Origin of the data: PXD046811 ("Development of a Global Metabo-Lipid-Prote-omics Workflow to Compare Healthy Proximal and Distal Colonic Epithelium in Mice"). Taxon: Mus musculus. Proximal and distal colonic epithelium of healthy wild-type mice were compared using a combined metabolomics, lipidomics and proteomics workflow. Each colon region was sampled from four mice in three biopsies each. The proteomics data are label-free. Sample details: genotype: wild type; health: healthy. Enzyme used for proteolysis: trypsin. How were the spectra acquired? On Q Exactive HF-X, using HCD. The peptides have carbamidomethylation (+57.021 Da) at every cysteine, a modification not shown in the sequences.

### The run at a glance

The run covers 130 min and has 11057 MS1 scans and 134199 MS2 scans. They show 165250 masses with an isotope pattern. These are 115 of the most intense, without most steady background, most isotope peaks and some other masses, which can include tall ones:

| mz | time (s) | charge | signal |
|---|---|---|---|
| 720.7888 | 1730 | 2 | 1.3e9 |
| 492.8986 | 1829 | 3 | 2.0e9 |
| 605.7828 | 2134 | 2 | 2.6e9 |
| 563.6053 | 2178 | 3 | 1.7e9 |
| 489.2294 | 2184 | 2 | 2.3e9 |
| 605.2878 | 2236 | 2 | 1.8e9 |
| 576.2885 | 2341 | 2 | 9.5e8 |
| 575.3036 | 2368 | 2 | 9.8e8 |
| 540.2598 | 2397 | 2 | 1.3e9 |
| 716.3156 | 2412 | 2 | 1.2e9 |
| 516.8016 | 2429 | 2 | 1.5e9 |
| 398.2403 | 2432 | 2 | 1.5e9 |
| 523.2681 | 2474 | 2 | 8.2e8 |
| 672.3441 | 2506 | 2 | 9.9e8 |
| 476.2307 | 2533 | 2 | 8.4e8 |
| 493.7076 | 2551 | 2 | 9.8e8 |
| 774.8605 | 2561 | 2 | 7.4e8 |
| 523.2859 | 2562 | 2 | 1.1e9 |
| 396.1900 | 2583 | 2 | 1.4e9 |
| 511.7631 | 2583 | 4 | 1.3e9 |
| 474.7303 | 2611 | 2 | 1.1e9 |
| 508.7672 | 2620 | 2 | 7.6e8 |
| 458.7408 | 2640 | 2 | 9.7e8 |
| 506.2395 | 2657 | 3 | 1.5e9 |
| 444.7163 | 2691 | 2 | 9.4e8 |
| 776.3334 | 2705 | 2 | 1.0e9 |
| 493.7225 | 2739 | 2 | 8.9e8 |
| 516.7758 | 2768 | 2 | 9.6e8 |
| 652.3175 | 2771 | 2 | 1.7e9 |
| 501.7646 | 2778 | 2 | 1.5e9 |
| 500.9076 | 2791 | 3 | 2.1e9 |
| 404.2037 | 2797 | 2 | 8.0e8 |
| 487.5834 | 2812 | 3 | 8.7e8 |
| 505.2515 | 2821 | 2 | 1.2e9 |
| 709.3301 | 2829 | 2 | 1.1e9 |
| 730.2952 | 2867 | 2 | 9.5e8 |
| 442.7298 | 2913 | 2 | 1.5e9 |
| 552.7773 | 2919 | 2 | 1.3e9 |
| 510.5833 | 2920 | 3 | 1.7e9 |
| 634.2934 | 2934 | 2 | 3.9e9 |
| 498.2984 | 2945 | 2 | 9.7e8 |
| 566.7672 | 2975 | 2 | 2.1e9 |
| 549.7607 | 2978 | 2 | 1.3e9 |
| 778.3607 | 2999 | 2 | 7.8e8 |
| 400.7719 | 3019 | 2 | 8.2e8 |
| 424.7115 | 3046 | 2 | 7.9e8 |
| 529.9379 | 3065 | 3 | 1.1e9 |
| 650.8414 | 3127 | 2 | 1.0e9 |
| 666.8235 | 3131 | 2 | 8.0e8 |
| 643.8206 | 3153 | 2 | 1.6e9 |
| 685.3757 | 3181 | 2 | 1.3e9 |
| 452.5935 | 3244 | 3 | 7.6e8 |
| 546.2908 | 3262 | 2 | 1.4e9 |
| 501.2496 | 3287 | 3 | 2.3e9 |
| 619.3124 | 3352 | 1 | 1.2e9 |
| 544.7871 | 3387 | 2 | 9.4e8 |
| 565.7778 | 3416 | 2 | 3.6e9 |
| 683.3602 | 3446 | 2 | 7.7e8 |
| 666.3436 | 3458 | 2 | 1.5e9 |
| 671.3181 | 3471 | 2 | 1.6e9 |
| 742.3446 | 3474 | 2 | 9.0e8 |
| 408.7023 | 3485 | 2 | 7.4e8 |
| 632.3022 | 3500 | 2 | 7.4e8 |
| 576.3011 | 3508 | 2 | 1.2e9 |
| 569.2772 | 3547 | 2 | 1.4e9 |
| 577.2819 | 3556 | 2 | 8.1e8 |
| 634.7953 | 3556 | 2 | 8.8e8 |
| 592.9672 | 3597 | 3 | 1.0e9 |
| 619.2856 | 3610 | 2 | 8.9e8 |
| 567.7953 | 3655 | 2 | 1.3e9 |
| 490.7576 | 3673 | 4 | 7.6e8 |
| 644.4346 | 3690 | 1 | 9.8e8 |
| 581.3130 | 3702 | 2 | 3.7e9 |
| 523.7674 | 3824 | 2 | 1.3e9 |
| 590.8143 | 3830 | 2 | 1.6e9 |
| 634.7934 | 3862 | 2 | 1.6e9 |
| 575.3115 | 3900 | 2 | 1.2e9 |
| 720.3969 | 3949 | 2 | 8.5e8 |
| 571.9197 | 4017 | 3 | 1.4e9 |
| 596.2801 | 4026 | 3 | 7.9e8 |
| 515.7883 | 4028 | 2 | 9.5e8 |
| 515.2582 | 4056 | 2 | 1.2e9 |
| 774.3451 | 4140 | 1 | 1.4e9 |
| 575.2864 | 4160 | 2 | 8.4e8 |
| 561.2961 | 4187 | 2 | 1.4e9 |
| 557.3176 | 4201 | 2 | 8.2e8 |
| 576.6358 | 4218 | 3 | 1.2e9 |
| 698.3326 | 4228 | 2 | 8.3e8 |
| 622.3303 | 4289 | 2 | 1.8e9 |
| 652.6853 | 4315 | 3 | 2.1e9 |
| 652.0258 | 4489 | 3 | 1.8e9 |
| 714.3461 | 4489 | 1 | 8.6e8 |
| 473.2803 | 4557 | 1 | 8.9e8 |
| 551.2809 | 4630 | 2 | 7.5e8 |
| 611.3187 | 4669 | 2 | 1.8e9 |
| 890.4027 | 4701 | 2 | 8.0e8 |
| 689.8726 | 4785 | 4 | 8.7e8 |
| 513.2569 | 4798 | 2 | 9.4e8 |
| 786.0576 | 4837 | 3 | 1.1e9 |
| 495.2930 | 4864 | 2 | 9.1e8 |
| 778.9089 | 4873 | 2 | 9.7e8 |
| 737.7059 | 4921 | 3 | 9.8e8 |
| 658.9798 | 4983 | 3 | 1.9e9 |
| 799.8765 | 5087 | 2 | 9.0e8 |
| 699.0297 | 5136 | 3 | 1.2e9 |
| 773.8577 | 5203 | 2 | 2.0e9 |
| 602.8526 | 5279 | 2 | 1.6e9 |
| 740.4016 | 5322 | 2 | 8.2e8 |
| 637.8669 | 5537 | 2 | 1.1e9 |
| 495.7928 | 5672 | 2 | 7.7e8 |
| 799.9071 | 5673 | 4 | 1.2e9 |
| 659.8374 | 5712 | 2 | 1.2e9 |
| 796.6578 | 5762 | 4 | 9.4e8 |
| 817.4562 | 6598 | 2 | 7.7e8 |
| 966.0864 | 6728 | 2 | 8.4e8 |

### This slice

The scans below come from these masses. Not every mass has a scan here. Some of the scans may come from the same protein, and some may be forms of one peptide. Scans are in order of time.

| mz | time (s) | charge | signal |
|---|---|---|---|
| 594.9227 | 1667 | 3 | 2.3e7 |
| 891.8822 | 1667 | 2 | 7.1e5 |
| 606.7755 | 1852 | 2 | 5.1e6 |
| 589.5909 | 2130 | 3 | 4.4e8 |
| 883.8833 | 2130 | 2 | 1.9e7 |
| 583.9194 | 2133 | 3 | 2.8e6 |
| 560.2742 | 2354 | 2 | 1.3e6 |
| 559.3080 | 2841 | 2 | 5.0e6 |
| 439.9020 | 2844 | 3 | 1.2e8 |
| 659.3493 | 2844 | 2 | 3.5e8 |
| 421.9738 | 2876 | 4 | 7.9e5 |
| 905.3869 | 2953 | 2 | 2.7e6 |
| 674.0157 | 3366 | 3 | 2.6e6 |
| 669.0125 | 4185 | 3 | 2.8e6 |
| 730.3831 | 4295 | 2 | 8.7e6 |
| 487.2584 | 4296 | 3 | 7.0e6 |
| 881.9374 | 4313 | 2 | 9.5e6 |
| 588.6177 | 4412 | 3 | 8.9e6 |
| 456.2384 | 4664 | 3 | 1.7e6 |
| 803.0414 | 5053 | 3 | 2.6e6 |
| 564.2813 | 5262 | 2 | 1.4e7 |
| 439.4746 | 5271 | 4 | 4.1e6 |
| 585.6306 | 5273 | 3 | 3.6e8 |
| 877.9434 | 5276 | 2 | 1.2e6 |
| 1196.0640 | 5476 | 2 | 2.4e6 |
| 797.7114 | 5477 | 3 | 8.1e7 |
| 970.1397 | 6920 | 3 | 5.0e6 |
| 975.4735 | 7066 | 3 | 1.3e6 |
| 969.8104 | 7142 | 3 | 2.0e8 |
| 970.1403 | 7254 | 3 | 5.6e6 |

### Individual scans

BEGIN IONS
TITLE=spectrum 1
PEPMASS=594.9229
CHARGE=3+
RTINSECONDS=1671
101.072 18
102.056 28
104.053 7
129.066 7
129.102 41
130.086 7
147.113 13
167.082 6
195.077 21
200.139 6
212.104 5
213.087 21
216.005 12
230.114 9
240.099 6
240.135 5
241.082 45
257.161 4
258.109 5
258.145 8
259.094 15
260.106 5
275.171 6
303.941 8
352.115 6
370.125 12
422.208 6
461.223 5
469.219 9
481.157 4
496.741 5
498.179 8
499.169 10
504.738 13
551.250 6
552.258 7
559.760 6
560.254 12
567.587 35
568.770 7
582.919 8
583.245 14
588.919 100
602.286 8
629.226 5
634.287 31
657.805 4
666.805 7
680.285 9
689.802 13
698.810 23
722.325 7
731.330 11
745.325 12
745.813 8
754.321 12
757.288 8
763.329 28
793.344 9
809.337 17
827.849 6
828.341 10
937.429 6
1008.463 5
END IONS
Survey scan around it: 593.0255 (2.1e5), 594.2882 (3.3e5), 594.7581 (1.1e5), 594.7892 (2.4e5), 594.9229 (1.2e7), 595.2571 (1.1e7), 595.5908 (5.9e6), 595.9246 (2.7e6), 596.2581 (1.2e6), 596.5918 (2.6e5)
Suggested sequence: QEEEMQAKEEEM[Oxidation]QK - 99%
Source protein: Myosin-11 (Myh11, O08638)
Fragment matches:
- precursor-H2O^3+, 588.919
- b2-NH3, 241.082
- y1-H2O, 129.102
- y10^2+, 634.287
- E immonium, 102.056
- y12^2+, 763.329
- y11^2+, 698.810
- a1, 101.072
- y6, 809.337
- int(EE), 259.094
- y1, 147.113
- y8^2+, 504.738
- y11-H2O^2+, 689.802
- y12-H2O^2+, 754.321
- b3-NH3, 370.125
- y9-NH3^2+, 560.254
- y12-CH4SO^2+, 731.330
- b4-NH3, 499.169
- y5, 680.285
- y7^2+, 469.219
- a2, 230.114
- y10-CH4SO^2+, 602.286
- b6-H2O, 757.288
- y2-NH3, 258.145
- b4-H2O, 498.179
- y9^2+, 568.770
- y11-CH4SO^2+, 666.805
- M immonium, 104.053
- y1-NH3, 130.086
- y4, 551.250
- y13^2+, 827.849
- int(AK), 200.139
- b2-H2O, 240.099
- y7, 937.429
- y9-H2O^2+, 559.760
- y2, 275.171
- y3, 422.208
- b5-H2O, 629.226
- int(MQ), 260.106
- b2, 258.109
- y8, 1008.463
- y2-H2O, 257.161

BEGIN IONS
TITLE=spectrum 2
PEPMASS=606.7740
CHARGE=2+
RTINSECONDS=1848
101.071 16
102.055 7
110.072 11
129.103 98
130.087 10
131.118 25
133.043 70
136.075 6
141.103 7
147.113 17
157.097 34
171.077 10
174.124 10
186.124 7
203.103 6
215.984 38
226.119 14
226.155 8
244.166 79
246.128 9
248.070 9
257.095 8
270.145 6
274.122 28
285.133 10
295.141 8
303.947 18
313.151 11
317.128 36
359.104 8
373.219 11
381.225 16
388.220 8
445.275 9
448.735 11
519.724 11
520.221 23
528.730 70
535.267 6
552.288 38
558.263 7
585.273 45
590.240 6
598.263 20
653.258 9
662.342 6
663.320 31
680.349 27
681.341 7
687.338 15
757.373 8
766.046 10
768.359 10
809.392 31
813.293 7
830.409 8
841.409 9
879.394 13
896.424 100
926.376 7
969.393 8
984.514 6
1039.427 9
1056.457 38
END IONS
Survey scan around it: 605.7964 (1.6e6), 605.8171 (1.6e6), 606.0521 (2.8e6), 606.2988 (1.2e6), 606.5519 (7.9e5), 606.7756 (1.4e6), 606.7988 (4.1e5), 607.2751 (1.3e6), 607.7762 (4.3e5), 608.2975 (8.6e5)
Suggested sequence: [Carbamyl]-LCSEQGNHPK - 85%
Source protein: Myosin-11 (Myh11, O08638)
Fragment matches:
- y8, 896.424
- a1, 129.103
- y2, 244.166
- C(cam) immonium, 133.043
- y9^2+, 528.730
- y5, 552.288
- y9, 1056.457
- b2, 317.128
- b1, 157.097
- y6-NH3, 663.320
- y7, 809.392
- y6, 680.349
- y9-NH3^2+, 520.221
- precursor-NH3^2+, 598.263
- y1, 147.113
- Q immonium, 101.071
- y3, 381.225
- y8-NH3, 879.394
- H immonium, 110.072
- y9-H2O^2+, 519.724
- y1-NH3, 130.087
- int(CS), 248.070
- y9-NH3, 1039.427
- b8, 969.393
- y2-H2O, 226.155
- E immonium, 102.055
- y5-NH3, 535.267

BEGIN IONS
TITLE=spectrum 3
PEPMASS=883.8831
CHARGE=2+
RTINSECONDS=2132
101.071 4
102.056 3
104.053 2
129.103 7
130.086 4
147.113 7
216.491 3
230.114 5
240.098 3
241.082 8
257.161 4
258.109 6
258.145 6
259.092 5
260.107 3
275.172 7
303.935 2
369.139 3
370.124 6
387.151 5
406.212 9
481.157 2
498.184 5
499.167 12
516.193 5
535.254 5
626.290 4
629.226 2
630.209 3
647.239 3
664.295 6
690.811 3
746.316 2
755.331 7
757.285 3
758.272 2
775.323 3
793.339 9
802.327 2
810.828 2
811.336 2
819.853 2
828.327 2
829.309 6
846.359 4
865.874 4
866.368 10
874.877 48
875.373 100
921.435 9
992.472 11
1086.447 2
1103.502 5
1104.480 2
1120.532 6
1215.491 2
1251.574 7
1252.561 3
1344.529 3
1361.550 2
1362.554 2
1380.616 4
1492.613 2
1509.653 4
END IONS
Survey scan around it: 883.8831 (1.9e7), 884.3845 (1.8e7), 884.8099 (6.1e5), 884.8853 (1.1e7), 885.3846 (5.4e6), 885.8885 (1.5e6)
Compared with scan 1, the neutral mass is about 16.00 Da lighter. Shared peaks include that scan's b2, y1 and y2. Moved by the same mass: scan 1's y3 to 406.212, y4 to 535.254, y5 to 664.295, y6 to 793.339, y7 to 921.435.
Suggested sequence: QEEEMQAKEEEMQK - 99%
Source protein: Myosin-11 (Myh11, O08638)
Fragment matches:
- precursor-NH3^2+, 875.373
- precursor-H2O^2+, 874.877
- b4-NH3, 499.167
- y8, 992.472
- y3, 406.212
- y6, 793.339
- y7, 921.435
- b2-NH3, 241.082
- y12^2+, 755.331
- y1, 147.113
- y1-H2O, 129.103
- y2, 275.172
- y10, 1251.574
- y2-NH3, 258.145
- y9, 1120.532
- b3-NH3, 370.124
- y5, 664.295
- b2, 258.109
- b7-NH3, 829.309
- y4, 535.254
- b4, 516.193
- int(EE), 259.092
- a2, 230.114
- b3, 387.151
- y9-NH3, 1103.502
- b4-H2O, 498.184
- y11, 1380.616
- y1-NH3, 130.086
- a1, 101.071
- y10^2+, 626.290
- y2-H2O, 257.161
- y12, 1509.653
- int(MQ), 260.107
- b5, 647.239
- b5-NH3, 630.209
- y6-H2O, 775.323
- E immonium, 102.056
- b11-NH3, 1344.529
- b2-H2O, 240.098
- y11^2+, 690.811
- b3-H2O, 369.139
- b6-H2O, 757.285
- b7-H2O, 828.327
- y13-NH3^2+, 811.336
- b9-NH3, 1086.447
- y13^2+, 819.853
- M immonium, 104.053
- b5-H2O, 629.226
- b13^2+, 810.828
- b10-NH3, 1215.491
- b6-NH3, 758.272
- b11 isotope, 1362.554
- b11, 1361.550

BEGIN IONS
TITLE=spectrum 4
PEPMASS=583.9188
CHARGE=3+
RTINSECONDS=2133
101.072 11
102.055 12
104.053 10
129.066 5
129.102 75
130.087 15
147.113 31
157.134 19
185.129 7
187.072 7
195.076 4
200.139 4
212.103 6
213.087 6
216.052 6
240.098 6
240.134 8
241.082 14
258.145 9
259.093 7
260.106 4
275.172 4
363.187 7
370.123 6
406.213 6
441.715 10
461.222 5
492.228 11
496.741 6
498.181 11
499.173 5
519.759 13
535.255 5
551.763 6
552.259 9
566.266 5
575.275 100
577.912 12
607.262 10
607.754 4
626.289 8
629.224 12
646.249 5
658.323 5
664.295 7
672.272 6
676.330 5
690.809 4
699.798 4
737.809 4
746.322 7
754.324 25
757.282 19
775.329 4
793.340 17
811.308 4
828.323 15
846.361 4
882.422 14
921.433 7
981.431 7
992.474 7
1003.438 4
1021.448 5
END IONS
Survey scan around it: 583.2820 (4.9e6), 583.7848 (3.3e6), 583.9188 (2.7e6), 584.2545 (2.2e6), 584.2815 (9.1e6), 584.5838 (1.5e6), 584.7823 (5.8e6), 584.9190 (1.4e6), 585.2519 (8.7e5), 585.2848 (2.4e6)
Compared with scan 3, this peptide measures about 17.02 Da lighter. Shared peaks include scan 3's y3, y4, y5, y6, y7, y8, y10^2+ and y11^2+. Shifted by that mass: scan 3's b4 to 499.173.
Suggested sequence: [Gln->pyro-Glu]-QEEEMQAKEEEMQK - 99%
Source protein: Myosin-11 (Myh11, O08638)
Fragment matches:
- y1-H2O, 129.102
- y1, 147.113
- y6, 793.340
- y1-NH3, 130.087
- b2, 241.082
- precursor-H2O^3+, 577.912
- E immonium, 102.055
- Q immonium, 101.072
- M immonium, 104.053
- y2-NH3, 258.145
- y9-NH3^2+, 552.259
- y10^2+, 626.289
- y8, 992.474
- y12-H2O^2+, 746.322
- y5, 664.295
- y7, 921.433
- y8^2+, 496.741
- a2, 213.087
- y9-H2O^2+, 551.763
- y3, 406.213
- b3, 370.123
- y7^2+, 461.222
- b4, 499.173
- y4, 535.255
- y11^2+, 690.809
- y2, 275.172
- y6-H2O, 775.329

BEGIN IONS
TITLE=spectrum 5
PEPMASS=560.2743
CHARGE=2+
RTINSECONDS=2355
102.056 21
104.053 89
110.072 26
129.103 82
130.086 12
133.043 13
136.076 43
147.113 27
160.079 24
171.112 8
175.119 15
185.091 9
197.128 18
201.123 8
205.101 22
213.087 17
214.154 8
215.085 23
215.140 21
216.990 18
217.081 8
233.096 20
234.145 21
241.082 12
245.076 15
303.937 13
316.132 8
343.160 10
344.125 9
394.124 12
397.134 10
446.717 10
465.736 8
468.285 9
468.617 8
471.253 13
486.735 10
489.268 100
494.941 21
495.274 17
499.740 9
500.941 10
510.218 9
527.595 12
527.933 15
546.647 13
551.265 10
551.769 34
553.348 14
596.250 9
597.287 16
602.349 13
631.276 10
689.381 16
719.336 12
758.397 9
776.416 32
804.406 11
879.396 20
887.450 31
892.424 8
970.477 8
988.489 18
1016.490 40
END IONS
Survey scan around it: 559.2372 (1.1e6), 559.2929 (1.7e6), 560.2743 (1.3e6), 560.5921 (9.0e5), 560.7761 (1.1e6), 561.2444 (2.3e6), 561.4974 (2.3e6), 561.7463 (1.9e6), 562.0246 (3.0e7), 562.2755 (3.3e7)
Suggested sequence: MTE[Dehydrated]SSLPSASK - 80%; else MTES[Dehydrated]SLPSASK - 5%
Source protein: Myosin-11 (Myh11, O08638)
Fragment matches (first sequence):
- y5, 489.268
- M immonium, 104.053
- y1-H2O, 129.103
- y8, 776.416
- y9, 887.450
- y1, 147.113
- b2-H2O, 215.085
- a2, 205.101
- y2, 234.145
- b2, 233.096
- y10, 988.489
- int(TE[Dehydrated]), 213.087
- y7, 689.381
- y6, 602.349
- y5-H2O, 471.253
- y1-NH3, 130.086
- precursor-H2O^2+, 551.265
- int(PSAS), 343.160
- b6, 631.276
- b3, 344.125
- y8-H2O, 758.397
- int(PS), 185.091
- int(SL), 201.123
- a3, 316.132
- y10-H2O, 970.477

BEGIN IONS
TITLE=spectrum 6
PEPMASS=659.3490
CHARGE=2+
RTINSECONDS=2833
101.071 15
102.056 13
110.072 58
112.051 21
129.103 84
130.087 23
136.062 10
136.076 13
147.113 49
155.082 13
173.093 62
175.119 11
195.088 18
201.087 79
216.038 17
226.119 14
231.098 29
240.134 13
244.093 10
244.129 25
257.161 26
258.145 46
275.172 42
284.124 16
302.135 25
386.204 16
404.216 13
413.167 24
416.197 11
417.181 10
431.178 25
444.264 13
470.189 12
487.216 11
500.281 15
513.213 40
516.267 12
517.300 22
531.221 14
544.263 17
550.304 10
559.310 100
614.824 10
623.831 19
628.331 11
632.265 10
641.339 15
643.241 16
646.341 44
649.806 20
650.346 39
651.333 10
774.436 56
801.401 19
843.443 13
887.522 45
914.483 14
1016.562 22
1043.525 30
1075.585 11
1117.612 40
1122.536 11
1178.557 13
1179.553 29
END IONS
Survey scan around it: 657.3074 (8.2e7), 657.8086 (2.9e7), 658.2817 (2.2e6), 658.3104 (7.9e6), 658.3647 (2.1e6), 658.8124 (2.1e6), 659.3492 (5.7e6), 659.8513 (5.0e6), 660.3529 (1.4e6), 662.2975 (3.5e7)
Suggested sequence: AETELKELEQK - 99%
Source protein: Myosin-11 (Myh11, O08638)
Fragment matches:
- y9^2+, 559.310
- y1-H2O, 129.103
- b2, 201.087
- a2, 173.093
- y6, 774.436
- y1, 147.113
- y2-NH3, 258.145
- y7, 887.522
- y5, 646.341
- y2, 275.172
- y9, 1117.612
- precursor-H2O^2+, 650.346
- b9, 1043.525
- int(ET), 231.098
- y2-H2O, 257.161
- b4, 431.178
- b3, 302.135
- b4-H2O, 413.167
- y1-NH3, 130.087
- y4, 517.300
- y8, 1016.562
- b7, 801.401
- y10^2+, 623.831
- b5, 544.263
- y3-H2O, 386.204
- b3-H2O, 284.124
- Q immonium, 101.071
- b8, 914.483
- y3, 404.216
- y7^2+, 444.264
- E immonium, 102.056
- a5, 516.267
- y5-H2O, 628.331
- y9-H2O^2+, 550.304
- y10-H2O^2+, 614.824

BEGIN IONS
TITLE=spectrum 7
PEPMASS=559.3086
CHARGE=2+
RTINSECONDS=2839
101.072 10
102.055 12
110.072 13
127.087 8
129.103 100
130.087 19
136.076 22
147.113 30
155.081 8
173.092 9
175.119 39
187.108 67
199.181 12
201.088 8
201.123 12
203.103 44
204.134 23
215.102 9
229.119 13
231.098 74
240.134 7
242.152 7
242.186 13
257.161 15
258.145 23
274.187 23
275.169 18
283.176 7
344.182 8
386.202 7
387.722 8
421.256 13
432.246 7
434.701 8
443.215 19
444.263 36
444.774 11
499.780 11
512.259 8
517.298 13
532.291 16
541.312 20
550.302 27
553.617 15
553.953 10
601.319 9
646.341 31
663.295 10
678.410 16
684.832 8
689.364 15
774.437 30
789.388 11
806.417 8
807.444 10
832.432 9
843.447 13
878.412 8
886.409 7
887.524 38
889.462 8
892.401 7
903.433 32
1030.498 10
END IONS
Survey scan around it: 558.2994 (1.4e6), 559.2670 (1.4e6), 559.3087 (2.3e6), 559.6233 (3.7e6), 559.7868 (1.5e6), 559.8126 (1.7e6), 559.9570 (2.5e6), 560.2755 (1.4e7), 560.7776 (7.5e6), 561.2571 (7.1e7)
Against scan 6, this peptide measures about 200.08 Da lighter. Shared peaks include scan 6's y1, y2, y4, y5, y6, y7 and y7^2+. Shifted by that mass: scan 6's b4 to 231.098 (b2 here), b5 to 344.182 (b3 here), b7 to 601.319 (b5 here), b9 to 843.447 (b7 here).
Suggested sequence: TELKELEQK - 99%
Source protein: Myosin-11 (Myh11, O08638)
Fragment matches:
- y1-H2O, 129.103
- b2, 231.098
- a2, 203.103
- y7, 887.524
- y7^2+, 444.263
- y5, 646.341
- y6, 774.437
- y1, 147.113
- precursor-H2O^2+, 550.302
- y2-NH3, 258.145
- y1-NH3, 130.087
- y2, 275.169
- y2-H2O, 257.161
- y4, 517.298
- b7, 843.447
- E immonium, 102.055
- y8-H2O^2+, 499.780
- Q immonium, 101.072
- b5, 601.319
- y6^2+, 387.722
- b3, 344.182
- y3-H2O, 386.202

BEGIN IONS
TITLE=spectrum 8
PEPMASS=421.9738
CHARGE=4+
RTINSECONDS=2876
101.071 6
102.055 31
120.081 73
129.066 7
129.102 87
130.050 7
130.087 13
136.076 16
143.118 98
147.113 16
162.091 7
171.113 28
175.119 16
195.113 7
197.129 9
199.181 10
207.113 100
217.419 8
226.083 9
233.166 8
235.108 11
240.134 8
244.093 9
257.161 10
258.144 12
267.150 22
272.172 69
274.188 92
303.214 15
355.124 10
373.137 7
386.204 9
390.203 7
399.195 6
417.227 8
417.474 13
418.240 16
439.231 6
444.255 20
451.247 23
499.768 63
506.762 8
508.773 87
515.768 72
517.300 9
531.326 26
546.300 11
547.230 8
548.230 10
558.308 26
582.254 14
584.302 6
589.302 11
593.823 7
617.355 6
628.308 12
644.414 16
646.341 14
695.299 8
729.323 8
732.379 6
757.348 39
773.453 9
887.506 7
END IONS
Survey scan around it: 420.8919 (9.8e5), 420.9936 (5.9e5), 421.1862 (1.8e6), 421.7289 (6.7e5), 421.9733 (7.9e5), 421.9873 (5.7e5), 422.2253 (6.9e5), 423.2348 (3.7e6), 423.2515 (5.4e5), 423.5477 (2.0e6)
Against scan 6, this peptide measures about 367.18 Da heavier. The peaks in common include that scan's y1, y4, y5, y7 and y7^2+.
Suggested sequence: [Gln->pyro-Glu]-QQKAETELKELEQK - 90%
Source protein: Myosin-11 (Myh11, O08638)
Fragment matches:
- y1-H2O, 129.102
- E immonium, 102.055
- y7^2+, 444.255
- y1, 147.113
- y5, 646.341
- y1-NH3, 130.087
- precursor-H2O^4+, 417.474
- y2-NH3, 258.144
- y2-H2O, 257.161
- y4, 517.300
- y3-H2O, 386.204
- y7, 887.506
- b10^3+, 390.203
- Q immonium, 101.071
- b4, 439.231

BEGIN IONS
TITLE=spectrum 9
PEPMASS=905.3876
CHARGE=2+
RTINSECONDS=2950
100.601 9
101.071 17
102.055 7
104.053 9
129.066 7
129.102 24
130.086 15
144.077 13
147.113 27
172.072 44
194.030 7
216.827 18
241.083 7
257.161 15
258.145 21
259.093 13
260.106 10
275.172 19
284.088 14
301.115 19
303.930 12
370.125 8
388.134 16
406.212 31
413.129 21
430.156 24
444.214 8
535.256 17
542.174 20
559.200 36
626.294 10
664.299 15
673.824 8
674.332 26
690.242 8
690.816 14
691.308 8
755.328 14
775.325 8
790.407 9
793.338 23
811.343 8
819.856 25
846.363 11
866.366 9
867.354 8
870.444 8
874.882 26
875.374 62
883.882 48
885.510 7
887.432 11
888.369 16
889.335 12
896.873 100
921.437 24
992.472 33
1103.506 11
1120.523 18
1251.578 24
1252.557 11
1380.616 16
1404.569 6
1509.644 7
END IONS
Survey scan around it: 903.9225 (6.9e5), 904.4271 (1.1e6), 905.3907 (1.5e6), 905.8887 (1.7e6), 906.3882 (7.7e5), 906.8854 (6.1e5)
Relative to scan 3, the neutral mass is about 43.01 Da heavier. The peaks in common include that scan's y9, y10, y10^2+, y11, y11^2+, y12, y12^2+ and y13^2+. Shifted by that mass: that scan's b2 to 301.115, b3 to 430.156, b4 to 559.200, b5 to 690.242, b11 to 1404.569.
Suggested sequence: [Carbamyl]-QEEEMQAKEEEMQK - 90%
Source protein: Myosin-11 (Myh11, O08638)
Fragment matches:
- precursor-NH3^2+, 896.873
- b1, 172.072
- b4, 559.200
- y8, 992.472
- y3, 406.212
- y1, 147.113
- y13^2+, 819.856
- b3, 430.156
- y7, 921.437
- y1-H2O, 129.102
- y10, 1251.578
- y6, 793.338
- y2-NH3, 258.145
- b3-NH3, 413.129
- b4-NH3, 542.174
- y2, 275.172
- b2, 301.115
- y9, 1120.523
- y4, 535.256
- Q immonium, 101.071
- int(EEE), 388.134
- y11, 1380.616
- y1-NH3, 130.086
- y2-H2O, 257.161
- y5, 664.299
- y11^2+, 690.816
- y12^2+, 755.328
- b2-NH3, 284.088
- int(EE), 259.093
- a1, 144.077
- b7, 889.335
- y9-NH3, 1103.506
- y10^2+, 626.294
- int(MQ), 260.106
- M immonium, 104.053
- y13-NH3^2+, 811.343
- b5, 690.242
- int(EEE-H2O), 370.125
- y6-H2O, 775.325
- y12, 1509.644
- E immonium, 102.055
- int(EE-H2O), 241.083
- b11, 1404.569

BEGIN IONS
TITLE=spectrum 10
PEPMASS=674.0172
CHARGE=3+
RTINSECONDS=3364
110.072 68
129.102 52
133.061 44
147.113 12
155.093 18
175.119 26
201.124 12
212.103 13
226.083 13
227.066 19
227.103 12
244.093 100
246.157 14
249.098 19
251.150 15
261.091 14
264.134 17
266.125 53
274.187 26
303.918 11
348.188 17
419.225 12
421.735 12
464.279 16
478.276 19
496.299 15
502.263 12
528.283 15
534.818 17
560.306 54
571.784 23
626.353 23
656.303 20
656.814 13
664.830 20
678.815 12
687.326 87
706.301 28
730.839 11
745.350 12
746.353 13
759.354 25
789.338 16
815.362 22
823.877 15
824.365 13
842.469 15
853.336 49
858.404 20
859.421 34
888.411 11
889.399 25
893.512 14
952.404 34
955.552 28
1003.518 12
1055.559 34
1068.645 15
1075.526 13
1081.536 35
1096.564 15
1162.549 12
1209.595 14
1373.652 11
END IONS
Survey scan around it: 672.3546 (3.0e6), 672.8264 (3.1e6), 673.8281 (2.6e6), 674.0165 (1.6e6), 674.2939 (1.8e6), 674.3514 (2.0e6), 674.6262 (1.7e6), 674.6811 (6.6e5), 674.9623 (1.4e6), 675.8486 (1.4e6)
Suggested sequence: IKKLEDDILVM[Oxidation]DDQNSK - 90%
Source protein: Myosin-11 (Myh11, O08638)
Fragment matches:
- y1-H2O, 129.102
- y7, 853.336
- y8, 952.404
- y6, 706.301
- b8, 955.552
- b8^2+, 478.276
- y3, 348.188
- b9^2+, 534.818
- y7-CH4SO, 789.338
- b9, 1068.645
- b7, 842.469
- y1, 147.113
- b7^2+, 421.735
- y8-CH4SO, 888.411

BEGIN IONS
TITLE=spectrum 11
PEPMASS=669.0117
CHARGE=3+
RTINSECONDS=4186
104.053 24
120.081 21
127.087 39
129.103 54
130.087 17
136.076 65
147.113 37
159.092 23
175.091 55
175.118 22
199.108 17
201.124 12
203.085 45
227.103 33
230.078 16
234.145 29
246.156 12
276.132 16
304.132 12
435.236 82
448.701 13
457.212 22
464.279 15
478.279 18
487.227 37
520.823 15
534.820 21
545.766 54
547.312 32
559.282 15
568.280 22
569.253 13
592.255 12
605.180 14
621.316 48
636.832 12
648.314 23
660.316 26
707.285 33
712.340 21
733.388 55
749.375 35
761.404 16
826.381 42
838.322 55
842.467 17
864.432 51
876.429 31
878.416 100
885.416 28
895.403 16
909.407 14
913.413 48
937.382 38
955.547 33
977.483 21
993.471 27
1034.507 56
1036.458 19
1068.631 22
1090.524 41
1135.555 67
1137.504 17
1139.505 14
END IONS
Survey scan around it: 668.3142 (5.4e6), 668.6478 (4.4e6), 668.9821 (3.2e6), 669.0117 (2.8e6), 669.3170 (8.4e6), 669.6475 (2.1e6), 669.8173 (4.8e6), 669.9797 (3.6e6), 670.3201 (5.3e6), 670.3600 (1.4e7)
Relative to scan 10, the neutral mass is about 15.02 Da lighter. Shared peaks include that scan's b7, b8, b8^2+, b9, b9^2+ and y1. Moved by the same mass: that scan's y7 to 838.322, y8 to 937.382.
Suggested sequence: IKKLEDDILVMDDQN[Deamidated]SK - 80%; else IKKLEDDILVMDDQ[Deamidated]NSK - 15%
Source protein: Myosin-11 (Myh11, O08638)
Fragment matches (first sequence):
- y7, 838.322
- y3^2+, 175.091
- y1-H2O, 129.103
- y8, 937.382
- y1, 147.113
- y6, 707.285
- b8, 955.547
- y2, 234.145
- M immonium, 104.053
- b9, 1068.631
- b9^2+, 534.820
- b8^2+, 478.279
- b7, 842.467
- y1-NH3, 130.087
- y5, 592.255

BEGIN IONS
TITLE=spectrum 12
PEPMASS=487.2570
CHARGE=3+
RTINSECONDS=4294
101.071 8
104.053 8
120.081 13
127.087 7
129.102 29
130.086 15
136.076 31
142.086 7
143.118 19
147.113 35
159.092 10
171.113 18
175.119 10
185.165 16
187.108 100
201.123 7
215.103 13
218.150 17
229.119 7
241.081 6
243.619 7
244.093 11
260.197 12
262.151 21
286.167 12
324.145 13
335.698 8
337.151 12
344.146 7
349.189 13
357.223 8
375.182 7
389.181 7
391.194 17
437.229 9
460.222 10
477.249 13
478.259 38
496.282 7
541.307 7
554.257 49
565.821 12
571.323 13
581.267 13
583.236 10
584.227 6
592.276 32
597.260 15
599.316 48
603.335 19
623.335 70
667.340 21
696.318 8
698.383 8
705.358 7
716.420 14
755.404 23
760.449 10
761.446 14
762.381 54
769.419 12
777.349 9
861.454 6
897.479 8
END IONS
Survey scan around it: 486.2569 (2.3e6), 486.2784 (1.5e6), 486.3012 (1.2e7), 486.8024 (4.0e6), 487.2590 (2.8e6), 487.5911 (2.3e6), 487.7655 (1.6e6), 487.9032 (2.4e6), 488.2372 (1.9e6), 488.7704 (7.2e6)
Suggested sequence: DVDRIVGLDQMAK - 99%
Source protein: Myosin-11 (Myh11, O08638)
Fragment matches:
- a2, 187.108
- y11^2+, 623.335
- y7, 762.381
- b5, 599.316
- y1, 147.113
- y5, 592.276
- y1-H2O, 129.102
- b7, 755.404
- int(GL-CO), 143.118
- int(GL), 171.113
- y2, 218.150
- y1-NH3, 130.086
- b2, 215.103
- a5, 571.323
- y4, 477.249
- y3, 349.189
- y10^2+, 565.821
- int(DQ), 244.093
- y4-NH3, 460.222
- M immonium, 104.053
- b6, 698.383
- Q immonium, 101.071
- y6, 705.358
- int(LD), 229.119
- y2-NH3, 201.123
- b4^2+, 243.619
- y8, 861.454

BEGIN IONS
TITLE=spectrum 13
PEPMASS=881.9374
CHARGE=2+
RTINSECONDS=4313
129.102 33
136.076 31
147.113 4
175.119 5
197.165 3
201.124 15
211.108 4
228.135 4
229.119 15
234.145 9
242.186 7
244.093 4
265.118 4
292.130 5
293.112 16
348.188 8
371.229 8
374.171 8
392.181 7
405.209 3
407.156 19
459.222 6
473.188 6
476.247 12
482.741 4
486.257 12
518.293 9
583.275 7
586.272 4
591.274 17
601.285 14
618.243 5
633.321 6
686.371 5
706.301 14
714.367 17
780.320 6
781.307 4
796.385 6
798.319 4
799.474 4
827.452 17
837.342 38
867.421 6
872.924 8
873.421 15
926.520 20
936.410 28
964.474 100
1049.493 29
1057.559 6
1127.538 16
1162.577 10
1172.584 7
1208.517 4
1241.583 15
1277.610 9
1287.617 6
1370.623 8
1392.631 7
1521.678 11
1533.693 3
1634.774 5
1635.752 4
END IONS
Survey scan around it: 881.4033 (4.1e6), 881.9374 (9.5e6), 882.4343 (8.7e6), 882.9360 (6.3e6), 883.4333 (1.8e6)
Relative to scan 10, this peptide measures about 257.17 Da lighter. Recurring here: that scan's y1, y3 and y6.
Suggested sequence: KLEDDILVMDDQNSK - 90%
Source protein: Myosin-11 (Myh11, O08638)
Fragment matches:
- y7, 837.342
- y1-H2O, 129.102
- y9, 1049.493
- y8, 936.410
- b8, 926.520
- b6, 714.367
- y5, 591.274
- b7, 827.452
- int(DI-CO), 201.124
- precursor-NH3^2+, 873.421
- int(DI), 229.119
- y6, 706.301
- b5, 601.285
- b4, 486.257
- y4, 476.247
- y13, 1521.678
- y10, 1162.577
- y2, 234.145
- y11, 1277.610
- y3, 348.188
- precursor-H2O^2+, 872.924
- b3, 371.229
- y12, 1392.631
- b2, 242.186
- b5-H2O, 583.275
- b10, 1172.584
- b9, 1057.559
- int(LEDD), 473.188
- y4-NH3, 459.222
- b11, 1287.617
- a6, 686.371
- y14, 1634.774
- y1, 147.113
- int(DQ), 244.093

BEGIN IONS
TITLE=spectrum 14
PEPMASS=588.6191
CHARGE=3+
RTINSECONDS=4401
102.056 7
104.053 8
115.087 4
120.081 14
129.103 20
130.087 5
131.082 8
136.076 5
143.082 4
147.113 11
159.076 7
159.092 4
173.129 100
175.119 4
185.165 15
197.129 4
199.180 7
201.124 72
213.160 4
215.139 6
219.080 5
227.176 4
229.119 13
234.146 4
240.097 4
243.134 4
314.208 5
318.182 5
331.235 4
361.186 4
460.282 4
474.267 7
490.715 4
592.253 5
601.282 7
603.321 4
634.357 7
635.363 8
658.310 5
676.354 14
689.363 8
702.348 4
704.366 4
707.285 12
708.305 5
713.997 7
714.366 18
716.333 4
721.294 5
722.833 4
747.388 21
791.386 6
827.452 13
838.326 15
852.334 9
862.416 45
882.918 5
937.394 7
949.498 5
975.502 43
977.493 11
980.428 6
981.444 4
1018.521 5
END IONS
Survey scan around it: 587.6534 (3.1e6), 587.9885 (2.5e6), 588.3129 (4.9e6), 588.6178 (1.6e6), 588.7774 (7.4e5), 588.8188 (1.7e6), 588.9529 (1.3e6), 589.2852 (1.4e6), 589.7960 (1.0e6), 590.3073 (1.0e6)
Compared with scan 13, the neutral mass is about 0.98 Da heavier. Recurring here: that scan's b5, b6, b7, y1 and y2. Moved by the same mass: scan 13's y5 to 592.253, y6 to 707.285, y7 to 838.326, y8 to 937.394.
Suggested sequence: KLEDDILVMDDQN[Deamidated]SK - 75%; else KLEDDILVMDDQ[Deamidated]NSK - 20%
Source protein: Myosin-11 (Myh11, O08638)
Fragment matches (first sequence):
- y1-H2O, 129.103
- b6, 714.366
- y7, 838.326
- b7, 827.452
- y6, 707.285
- y1, 147.113
- M immonium, 104.053
- y8, 937.394
- E immonium, 102.056
- b5, 601.282
- y5, 592.253
- y1-NH3, 130.087
- y2, 234.146

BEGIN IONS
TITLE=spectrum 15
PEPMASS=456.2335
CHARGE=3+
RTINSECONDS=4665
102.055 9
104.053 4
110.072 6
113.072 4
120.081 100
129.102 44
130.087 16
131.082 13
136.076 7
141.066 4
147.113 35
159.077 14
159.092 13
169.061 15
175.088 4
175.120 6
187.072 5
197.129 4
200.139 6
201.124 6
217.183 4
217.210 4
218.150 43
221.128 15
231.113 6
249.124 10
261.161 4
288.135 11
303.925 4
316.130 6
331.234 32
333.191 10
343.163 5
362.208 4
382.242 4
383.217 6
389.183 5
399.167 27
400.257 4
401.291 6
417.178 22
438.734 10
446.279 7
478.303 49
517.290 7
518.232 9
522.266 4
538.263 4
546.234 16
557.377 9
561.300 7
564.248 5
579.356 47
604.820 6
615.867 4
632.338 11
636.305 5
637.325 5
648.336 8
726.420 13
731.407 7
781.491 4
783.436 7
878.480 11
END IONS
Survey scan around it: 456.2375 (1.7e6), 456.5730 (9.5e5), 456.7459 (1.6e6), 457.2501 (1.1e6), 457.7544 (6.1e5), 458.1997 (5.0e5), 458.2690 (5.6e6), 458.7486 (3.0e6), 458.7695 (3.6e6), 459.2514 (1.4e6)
Suggested sequence: ASSDKFVADLWK - 90%
Source protein: Myosin-11 (Myh11, O08638)
Fragment matches:
- F immonium, 120.081
- y1-H2O, 129.102
- y1, 147.113
- y1-NH3, 130.087
- b2, 159.077
- W immonium, 159.092
- a2, 131.082
- y7, 878.480
- y5, 632.338
- y2, 333.191
- y11^2+, 648.336
- y6, 731.407
- y3, 446.279
- y4, 561.300
- y10^2+, 604.820
- b6, 636.305
- b2-H2O, 141.066

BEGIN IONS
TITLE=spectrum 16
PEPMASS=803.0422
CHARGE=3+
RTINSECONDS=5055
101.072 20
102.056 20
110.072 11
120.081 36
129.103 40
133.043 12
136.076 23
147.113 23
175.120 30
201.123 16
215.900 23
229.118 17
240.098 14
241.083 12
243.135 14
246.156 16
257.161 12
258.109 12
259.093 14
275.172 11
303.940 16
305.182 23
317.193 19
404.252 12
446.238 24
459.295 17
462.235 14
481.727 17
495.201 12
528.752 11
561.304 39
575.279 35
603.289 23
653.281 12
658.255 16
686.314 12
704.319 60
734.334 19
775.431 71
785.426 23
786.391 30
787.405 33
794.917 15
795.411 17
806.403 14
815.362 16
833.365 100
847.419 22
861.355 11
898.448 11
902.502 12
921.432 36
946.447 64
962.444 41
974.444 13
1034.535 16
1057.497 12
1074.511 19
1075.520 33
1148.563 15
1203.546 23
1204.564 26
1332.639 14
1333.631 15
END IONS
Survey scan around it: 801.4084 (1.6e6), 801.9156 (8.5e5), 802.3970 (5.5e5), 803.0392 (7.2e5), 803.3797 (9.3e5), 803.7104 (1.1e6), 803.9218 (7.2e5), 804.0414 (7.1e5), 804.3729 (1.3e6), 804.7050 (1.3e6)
Suggested sequence: KM[Oxidation]AQQMLDLEEQLEEEEAAR - 85%; else KMAQQM[Oxidation]LDLEEQLEEEEAAR - 10%
Source protein: Myosin-11 (Myh11, O08638)
Fragment matches (first sequence):
- y7, 833.365
- y8, 946.447
- y6, 704.319
- b8, 962.444
- y5, 575.279
- b9, 1075.520
- y1, 175.120
- b10, 1204.564
- y4, 446.238
- b5, 603.289
- y10, 1203.546
- b7, 847.419
- Q immonium, 101.072
- E immonium, 102.056
- y9, 1074.511
- b6, 734.334
- y3, 317.193
- b8^2+, 481.727
- b4-H2O^2+, 229.118
- y7-H2O, 815.362
- y2, 246.156
- b11, 1333.631
- int(LE), 243.135
- int(EQ-H2O), 240.098
- int(EE), 259.093
- int(EQ), 258.109
- int(EE-H2O), 241.083
- y6-H2O, 686.314
- b8-CH4SO, 898.448
- y9-H2O^2+, 528.752

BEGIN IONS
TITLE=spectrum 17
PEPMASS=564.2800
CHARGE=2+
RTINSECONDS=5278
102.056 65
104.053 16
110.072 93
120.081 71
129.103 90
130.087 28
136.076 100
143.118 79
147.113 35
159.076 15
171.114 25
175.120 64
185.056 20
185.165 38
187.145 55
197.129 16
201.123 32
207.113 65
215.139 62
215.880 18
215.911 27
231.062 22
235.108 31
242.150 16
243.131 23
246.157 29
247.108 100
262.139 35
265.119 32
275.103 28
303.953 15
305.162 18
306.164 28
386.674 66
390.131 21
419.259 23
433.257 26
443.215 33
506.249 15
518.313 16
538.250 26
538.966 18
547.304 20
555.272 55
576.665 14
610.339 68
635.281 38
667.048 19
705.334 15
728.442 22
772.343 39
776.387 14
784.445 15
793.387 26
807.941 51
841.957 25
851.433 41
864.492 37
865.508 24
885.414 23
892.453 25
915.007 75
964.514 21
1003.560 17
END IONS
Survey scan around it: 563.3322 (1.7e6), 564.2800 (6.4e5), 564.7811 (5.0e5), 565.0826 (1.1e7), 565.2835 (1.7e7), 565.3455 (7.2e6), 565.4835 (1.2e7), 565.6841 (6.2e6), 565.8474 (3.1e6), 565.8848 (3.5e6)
Suggested sequence: EILHEMEAR - 99%
Source protein: Myosin-11 (Myh11, O08638)
Fragment matches:
- H immonium, 110.072
- y6^2+, 386.674
- a1, 102.056
- y1, 175.120
- a2, 215.139
- precursor-H2O^2+, 555.272
- y6, 772.343
- y5, 635.281
- y7^2+, 443.215
- y2, 246.157
- y7, 885.414
- b2, 243.131
- int(EME), 390.131
- M immonium, 104.053
- y4, 506.249

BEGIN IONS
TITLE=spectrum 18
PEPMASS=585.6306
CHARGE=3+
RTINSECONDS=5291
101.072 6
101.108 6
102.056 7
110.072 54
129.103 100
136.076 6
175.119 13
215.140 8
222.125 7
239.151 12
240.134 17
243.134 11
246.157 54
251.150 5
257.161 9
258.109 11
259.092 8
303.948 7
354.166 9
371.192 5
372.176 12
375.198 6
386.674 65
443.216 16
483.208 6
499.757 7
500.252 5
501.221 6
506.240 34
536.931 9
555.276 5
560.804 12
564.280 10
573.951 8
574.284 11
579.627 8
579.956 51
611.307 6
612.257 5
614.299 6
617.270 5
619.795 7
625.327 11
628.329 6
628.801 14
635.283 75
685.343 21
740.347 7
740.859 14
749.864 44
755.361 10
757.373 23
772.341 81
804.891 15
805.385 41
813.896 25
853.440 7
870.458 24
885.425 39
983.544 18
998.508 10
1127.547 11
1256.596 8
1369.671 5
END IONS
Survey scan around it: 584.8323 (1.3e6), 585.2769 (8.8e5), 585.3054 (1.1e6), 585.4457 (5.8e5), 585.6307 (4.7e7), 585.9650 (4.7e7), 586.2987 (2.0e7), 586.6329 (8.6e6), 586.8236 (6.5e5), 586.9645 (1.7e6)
Relative to scan 17, this peptide measures about 627.32 Da heavier. The peaks in common include scan 17's y1, y2, y4, y5, y6, y6^2+, y7 and y7^2+. Moved by the same mass: scan 17's b2 to 870.458 (b7 here).
Suggested sequence: KQELEEILHEMEAR - 99%
Source protein: Myosin-11 (Myh11, O08638)
Fragment matches:
- y6, 772.341
- y5, 635.283
- y6^2+, 386.674
- H immonium, 110.072
- y2, 246.157
- precursor-NH3^3+, 579.956
- y12^2+, 749.864
- y13-NH3^2+, 805.385
- y7, 885.425
- y4, 506.240
- y13^2+, 813.896
- b7, 870.458
- b6, 757.373
- y11^2+, 685.343
- b8, 983.544
- b2-NH3, 240.134
- y7^2+, 443.216
- y13-H2O^2+, 804.891
- y10^2+, 628.801
- y12-H2O^2+, 740.859
- y1, 175.119
- b9^2+, 560.804
- b2-H2O, 239.151
- int(ELE), 372.176
- b10^2+, 625.327
- y9, 1127.547
- int(EL), 243.134
- int(QE), 258.109
- y8, 998.508
- y9^2+, 564.280
- b12^2+, 755.361
- b2, 257.161
- int(ELE-H2O), 354.166
- int(EE), 259.092
- y10, 1256.596
- precursor-H2O^3+, 579.627
- int(EL-CO), 215.140
- y8^2+, 499.757
- b6-NH3, 740.347
- E immonium, 102.056
- y10-H2O^2+, 619.795
- a1, 101.108
- Q immonium, 101.072
- y3, 375.198
- b5, 628.329
- int(ELEE), 501.221
- b5-NH3, 611.307
- y5-H2O, 617.270
- int(QEL), 371.192
- int(LH), 251.150
- y9-H2O^2+, 555.276
- y11, 1369.671

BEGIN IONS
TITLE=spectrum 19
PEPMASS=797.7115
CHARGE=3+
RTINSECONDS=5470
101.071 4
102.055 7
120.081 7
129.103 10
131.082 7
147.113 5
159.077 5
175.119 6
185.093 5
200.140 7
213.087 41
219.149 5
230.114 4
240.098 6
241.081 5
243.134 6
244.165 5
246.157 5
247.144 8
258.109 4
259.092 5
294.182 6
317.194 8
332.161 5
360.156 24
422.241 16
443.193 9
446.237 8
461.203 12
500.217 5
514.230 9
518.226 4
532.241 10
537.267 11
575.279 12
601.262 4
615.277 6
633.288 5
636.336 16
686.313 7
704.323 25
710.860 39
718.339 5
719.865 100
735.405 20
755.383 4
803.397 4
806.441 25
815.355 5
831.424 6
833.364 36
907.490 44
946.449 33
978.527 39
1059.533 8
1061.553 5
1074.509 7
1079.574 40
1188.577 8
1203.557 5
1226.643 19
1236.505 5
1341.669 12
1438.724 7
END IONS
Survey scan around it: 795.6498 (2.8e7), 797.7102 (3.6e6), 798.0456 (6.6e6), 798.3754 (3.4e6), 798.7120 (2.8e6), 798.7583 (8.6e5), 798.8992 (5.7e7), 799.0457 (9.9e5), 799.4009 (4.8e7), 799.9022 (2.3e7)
Compared with scan 16, this peptide measures about 15.99 Da lighter. Shared peaks include scan 16's y2, y3, y4, y5, y6, y7, y9 and y10. Shifted by that mass: that scan's b6 to 718.339, b7 to 831.424, b8 to 946.449, b9 to 1059.533, b10 to 1188.577.
Suggested sequence: KMAQQMLDLEEQLEEEEAAR - 99%
Source protein: Myosin-11 (Myh11, O08638)
Fragment matches:
- y7, 833.364
- b8, 946.449
- y6, 704.323
- y5, 575.279
- b9, 1059.533
- b10, 1188.577
- y4, 446.237
- y3, 317.194
- E immonium, 102.055
- y6-H2O, 686.313
- y9, 1074.509
- b7, 831.424
- y1, 175.119
- y7-H2O, 815.355
- y2, 246.157
- y10, 1203.557
- b6, 718.339
- Q immonium, 101.071

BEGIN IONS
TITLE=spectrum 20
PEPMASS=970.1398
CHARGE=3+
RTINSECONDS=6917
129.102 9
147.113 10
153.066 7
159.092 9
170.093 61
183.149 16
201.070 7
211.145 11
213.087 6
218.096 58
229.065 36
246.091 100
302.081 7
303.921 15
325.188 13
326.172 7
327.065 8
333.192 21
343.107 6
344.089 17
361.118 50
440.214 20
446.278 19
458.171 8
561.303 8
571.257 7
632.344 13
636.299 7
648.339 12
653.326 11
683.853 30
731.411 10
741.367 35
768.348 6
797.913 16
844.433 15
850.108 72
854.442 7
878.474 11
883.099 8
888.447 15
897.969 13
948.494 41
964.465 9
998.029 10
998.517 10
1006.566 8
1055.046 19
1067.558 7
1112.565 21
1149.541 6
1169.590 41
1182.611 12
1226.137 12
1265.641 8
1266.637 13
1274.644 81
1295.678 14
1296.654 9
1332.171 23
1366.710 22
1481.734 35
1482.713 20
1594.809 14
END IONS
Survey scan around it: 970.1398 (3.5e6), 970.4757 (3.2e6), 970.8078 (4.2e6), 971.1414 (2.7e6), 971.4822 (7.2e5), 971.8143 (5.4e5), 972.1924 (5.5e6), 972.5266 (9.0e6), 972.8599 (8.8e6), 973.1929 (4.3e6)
Against scan 15, the neutral mass is about 1541.72 Da heavier. Shared peaks include scan 15's y1, y2, y3, y4, y5, y6, y7 and y11^2+.
Suggested sequence: NMDPLNDNVTSLLN[Deamidated]ASSDKFVADLWK - 99%
Source protein: Myosin-11 (Myh11, O08638)
Fragment matches:
- b2, 246.091
- y23^2+, 1274.644
- y23^3+, 850.108
- a2, 218.096
- b3, 361.118
- y17^2+, 948.494
- y21^2+, 1169.590
- b2-NH3, 229.065
- y13, 1481.734
- y13^2+, 741.367
- y12^2+, 683.853
- y24^2+, 1332.171
- y12, 1366.710
- y20^2+, 1112.565
- y2, 333.192
- int(DPLN), 440.214
- y3, 446.278
- y19^2+, 1055.046
- b3-NH3, 344.089
- int(PL-CO), 183.149
- y14^2+, 797.913
- y24^3+, 888.447
- y14, 1594.809
- y11, 1295.678
- y5, 632.344
- y16^2+, 897.969
- int(PLN), 325.188
- y11^2+, 648.339
- y22^2+, 1226.137
- y7, 878.474
- int(PLNDNV), 653.326
- int(PL), 211.145
- y18^2+, 998.029
- y1, 147.113
- y6, 731.411
- precursor-NH3^3+, 964.465
- y1-H2O, 129.102
- W immonium, 159.092
- b4, 458.171
- y4, 561.303
- y23-H2O^2+, 1265.641
- y8, 1006.566
- y15^2+, 854.442
- int(DPL), 326.172
- b5, 571.257
- b3-H2O, 343.107
- int(DP), 213.087

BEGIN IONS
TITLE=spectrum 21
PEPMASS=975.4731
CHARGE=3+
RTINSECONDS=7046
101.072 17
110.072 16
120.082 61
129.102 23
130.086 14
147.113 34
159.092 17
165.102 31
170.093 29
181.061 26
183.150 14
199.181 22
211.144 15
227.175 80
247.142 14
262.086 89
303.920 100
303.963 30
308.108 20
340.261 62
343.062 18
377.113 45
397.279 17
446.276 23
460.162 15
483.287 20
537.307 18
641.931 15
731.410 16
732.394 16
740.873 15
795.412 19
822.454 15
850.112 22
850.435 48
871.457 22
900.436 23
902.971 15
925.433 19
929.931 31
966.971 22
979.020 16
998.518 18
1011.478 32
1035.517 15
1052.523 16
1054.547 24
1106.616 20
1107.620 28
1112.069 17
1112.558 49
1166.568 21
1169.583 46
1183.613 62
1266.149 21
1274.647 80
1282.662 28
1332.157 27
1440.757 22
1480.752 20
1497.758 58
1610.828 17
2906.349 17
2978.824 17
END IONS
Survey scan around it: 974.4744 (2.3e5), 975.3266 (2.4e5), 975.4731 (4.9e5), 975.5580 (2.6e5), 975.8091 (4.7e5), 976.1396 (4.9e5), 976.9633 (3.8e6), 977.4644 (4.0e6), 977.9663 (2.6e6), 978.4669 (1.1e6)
Relative to scan 20, this peptide measures about 16.00 Da heavier. The peaks in common include scan 20's y1, y3, y6, y21^2+, y23^2+ and y24^2+. Moved by the same mass: scan 20's b2 to 262.086, b3 to 377.113.
Suggested sequence: NM[Oxidation]DPLN[Deamidated]DNVTSLLNASSDKFVADLWK - 75%; else NM[Oxidation]DPLNDN[Deamidated]VTSLLNASSDKFVADLWK - 15%
Source protein: Myosin-11 (Myh11, O08638)
Fragment matches (first sequence):
- b2, 262.086
- y23^2+, 1274.647
- F immonium, 120.082
- y21^2+, 1169.583
- b3, 377.113
- y1, 147.113
- y24^2+, 1332.157
- y19^2+, 1054.547
- y3, 446.276
- y1-H2O, 129.102
- y23-NH3^2+, 1266.149
- y13, 1480.752
- y20^2+, 1112.069
- W immonium, 159.092
- y6, 731.410
- y13^2+, 740.873
- y1-NH3, 130.086

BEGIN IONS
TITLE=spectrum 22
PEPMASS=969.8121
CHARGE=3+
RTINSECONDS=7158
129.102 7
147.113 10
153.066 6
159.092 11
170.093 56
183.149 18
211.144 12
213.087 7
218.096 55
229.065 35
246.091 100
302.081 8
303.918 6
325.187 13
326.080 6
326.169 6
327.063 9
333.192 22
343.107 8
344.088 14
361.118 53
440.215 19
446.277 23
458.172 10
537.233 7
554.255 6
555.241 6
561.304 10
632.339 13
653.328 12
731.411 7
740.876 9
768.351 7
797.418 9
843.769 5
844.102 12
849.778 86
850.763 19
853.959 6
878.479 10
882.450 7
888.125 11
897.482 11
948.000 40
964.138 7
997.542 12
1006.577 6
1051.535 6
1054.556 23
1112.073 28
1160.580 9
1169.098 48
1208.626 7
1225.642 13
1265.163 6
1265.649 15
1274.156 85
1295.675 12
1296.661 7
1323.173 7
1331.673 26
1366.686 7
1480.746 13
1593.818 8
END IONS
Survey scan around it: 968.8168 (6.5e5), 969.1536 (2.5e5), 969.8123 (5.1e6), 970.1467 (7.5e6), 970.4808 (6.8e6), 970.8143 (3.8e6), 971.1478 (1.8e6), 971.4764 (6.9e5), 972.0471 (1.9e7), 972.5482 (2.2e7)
Against scan 20, this peptide measures about 0.98 Da lighter. Shared peaks include scan 20's y2, y3, y4, y5, y6, y7, y8 and y11. Moved by the same mass, divided by the ion's charge: scan 20's y13 to 1480.746, y13^2+ to 740.876, y14 to 1593.818, y14^2+ to 797.418, y15^2+ to 853.959.
Suggested sequence: NMDPLNDNVTSLLNASSDKFVADLWK - 99%
Source protein: Myosin-11 (Myh11, O08638)
Fragment matches:
- b2, 246.091
- y23^3+, 849.778
- y23^2+, 1274.156
- a2, 218.096
- b3, 361.118
- y21^2+, 1169.098
- y17^2+, 948.000
- b2-NH3, 229.065
- y20^2+, 1112.073
- y24^2+, 1331.673
- y19^2+, 1054.556
- y3, 446.277
- y2, 333.192
- int(DPLN), 440.215
- int(PL-CO), 183.149
- y23-NH3^2+, 1265.649
- b3-NH3, 344.088
- y22^2+, 1225.642
- int(PLN), 325.187
- y5, 632.339
- y13, 1480.746
- int(PL), 211.144
- y18^2+, 997.542
- y11, 1295.675
- int(PLNDNV), 653.328
- W immonium, 159.092
- y16^2+, 897.482
- y1, 147.113
- y4, 561.304
- b4, 458.172
- y7, 878.479
- y21-NH3^2+, 1160.580
- y14^2+, 797.418
- y13^2+, 740.876
- b3-H2O, 343.107
- y14, 1593.818
- int(DP), 213.087
- y6, 731.411
- precursor-NH3^3+, 964.138
- y10, 1208.626
- y1-H2O, 129.102
- y8, 1006.577
- int(DPL), 326.169
- int(PLNDN), 554.255
- y15^2+, 853.959
- y23-H2O^2+, 1265.163

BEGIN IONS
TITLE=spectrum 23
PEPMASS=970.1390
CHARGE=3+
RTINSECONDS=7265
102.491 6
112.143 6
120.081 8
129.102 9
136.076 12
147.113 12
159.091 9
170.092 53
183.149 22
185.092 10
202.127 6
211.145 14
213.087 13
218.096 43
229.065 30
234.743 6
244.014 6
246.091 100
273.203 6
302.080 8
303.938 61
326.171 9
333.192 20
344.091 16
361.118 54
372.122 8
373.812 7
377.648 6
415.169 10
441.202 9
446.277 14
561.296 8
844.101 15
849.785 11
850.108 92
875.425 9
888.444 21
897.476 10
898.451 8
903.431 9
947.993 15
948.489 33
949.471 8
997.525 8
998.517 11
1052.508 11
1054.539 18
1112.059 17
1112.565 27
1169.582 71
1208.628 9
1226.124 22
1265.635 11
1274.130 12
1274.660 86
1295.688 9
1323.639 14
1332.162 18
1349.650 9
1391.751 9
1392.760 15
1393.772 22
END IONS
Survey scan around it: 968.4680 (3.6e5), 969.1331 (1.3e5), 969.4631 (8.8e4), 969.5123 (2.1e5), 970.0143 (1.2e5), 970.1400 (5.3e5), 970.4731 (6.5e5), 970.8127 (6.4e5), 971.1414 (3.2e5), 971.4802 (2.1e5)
The same precursor as scan 20, but 6 min later. A modification may sit on another residue here, which would move the fragments between the two sites. Recurring here: scan 20's y3, y4, y21^2+, y22^2+, y23^2+, y23^3+, y24^2+ and y24^3+.
Suggested sequence: NMDPLN[Deamidated]DNVTSLLNASSDKFVADLWK - 60%; else NMDPLNDN[Deamidated]VTSLLNASSDKFVADLWK - 35%
Source protein: Myosin-11 (Myh11, O08638)
Fragment matches (first sequence):
- b2, 246.091
- y23^3+, 850.108
- y23^2+, 1274.660
- y21^2+, 1169.582
- b3, 361.118
- a2, 218.096
- y17^2+ isotope, 948.489
- b2-NH3, 229.065
- y20^2+ isotope, 1112.565
- y22^2+, 1226.124
- int(PL-CO), 183.149
- y24^3+, 888.444
- y2, 333.192
- y24^2+, 1332.162
- y20^2+, 1112.059
- b3-NH3, 344.091
- y17^2+, 947.993
- int(PL), 211.145
- y3, 446.277
- y24-NH3^2+, 1323.639
- int(DP), 213.087
- y1, 147.113
- y23-H2O^2+, 1265.635
- int(DP-CO), 185.092
- y16^2+, 897.476
- y1-H2O, 129.102
- W immonium, 159.091
- int(DPL), 326.171
- y10, 1208.628
- F immonium, 120.081
- y18^2+, 997.525
- y4, 561.296

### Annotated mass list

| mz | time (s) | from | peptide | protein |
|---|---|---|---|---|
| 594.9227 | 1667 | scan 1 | QEEEMQAKEEEM[Oxidation]QK | Myh11 |
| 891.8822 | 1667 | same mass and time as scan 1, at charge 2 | QEEEMQAKEEEM[Oxidation]QK | Myh11 |
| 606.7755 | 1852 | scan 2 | [Carbamyl]-LCSEQGNHPK | Myh11 |
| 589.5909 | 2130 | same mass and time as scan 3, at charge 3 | QEEEMQAKEEEMQK | Myh11 |
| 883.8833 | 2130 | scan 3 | QEEEMQAKEEEMQK | Myh11 |
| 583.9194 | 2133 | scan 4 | [Gln->pyro-Glu]-QEEEMQAKEEEMQK | Myh11 |
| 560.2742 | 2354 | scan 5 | MTE[Dehydrated]SSLPSASK (site uncertain) | Myh11 |
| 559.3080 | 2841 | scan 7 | TELKELEQK | Myh11 |
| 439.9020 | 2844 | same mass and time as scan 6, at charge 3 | AETELKELEQK | Myh11 |
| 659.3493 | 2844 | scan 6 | AETELKELEQK | Myh11 |
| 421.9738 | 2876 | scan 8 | [Gln->pyro-Glu]-QQKAETELKELEQK | Myh11 |
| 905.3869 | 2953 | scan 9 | [Carbamyl]-QEEEMQAKEEEMQK | Myh11 |
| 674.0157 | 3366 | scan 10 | IKKLEDDILVM[Oxidation]DDQNSK | Myh11 |
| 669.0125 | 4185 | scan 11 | IKKLEDDILVMDDQN[Deamidated]SK (site uncertain) | Myh11 |
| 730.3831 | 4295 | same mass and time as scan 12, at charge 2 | DVDRIVGLDQMAK | Myh11 |
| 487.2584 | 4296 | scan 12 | DVDRIVGLDQMAK | Myh11 |
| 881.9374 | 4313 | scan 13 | KLEDDILVMDDQNSK | Myh11 |
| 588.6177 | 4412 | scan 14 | KLEDDILVMDDQN[Deamidated]SK (site uncertain) | Myh11 |
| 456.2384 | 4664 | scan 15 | ASSDKFVADLWK | Myh11 |
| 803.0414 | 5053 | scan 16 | KM[Oxidation]AQQMLDLEEQLEEEEAAR (site uncertain) | Myh11 |
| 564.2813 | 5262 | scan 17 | EILHEMEAR | Myh11 |
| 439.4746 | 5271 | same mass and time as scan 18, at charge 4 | KQELEEILHEMEAR | Myh11 |
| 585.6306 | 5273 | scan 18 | KQELEEILHEMEAR | Myh11 |
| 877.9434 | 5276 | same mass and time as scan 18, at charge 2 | KQELEEILHEMEAR | Myh11 |
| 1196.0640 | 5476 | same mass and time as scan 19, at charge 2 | KMAQQMLDLEEQLEEEEAAR | Myh11 |
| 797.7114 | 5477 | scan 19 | KMAQQMLDLEEQLEEEEAAR | Myh11 |
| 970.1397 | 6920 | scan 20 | NMDPLNDNVTSLLN[Deamidated]ASSDKFVADLWK | Myh11 |
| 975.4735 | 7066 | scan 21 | NM[Oxidation]DPLN[Deamidated]DNVTSLLNASSDKFVADLWK (site uncertain) | Myh11 |
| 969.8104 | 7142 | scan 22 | NMDPLNDNVTSLLNASSDKFVADLWK | Myh11 |
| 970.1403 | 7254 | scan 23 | NMDPLN[Deamidated]DNVTSLLNASSDKFVADLWK (site uncertain) | Myh11 |

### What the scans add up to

- Scans 1, 2, 3, 4, 5, 6, 7, 8, 9, 10, 11, 12, 13, 14, 15, 16, 17, 18, 19, 20, 21, 22 and 23: 14 peptides of Myosin-11 (Myh11, O08638). These scans cover residues 553-562, 595-644, 850-863, 868-881, 917-930, 947-966 and 980-996 of its 1972 residues.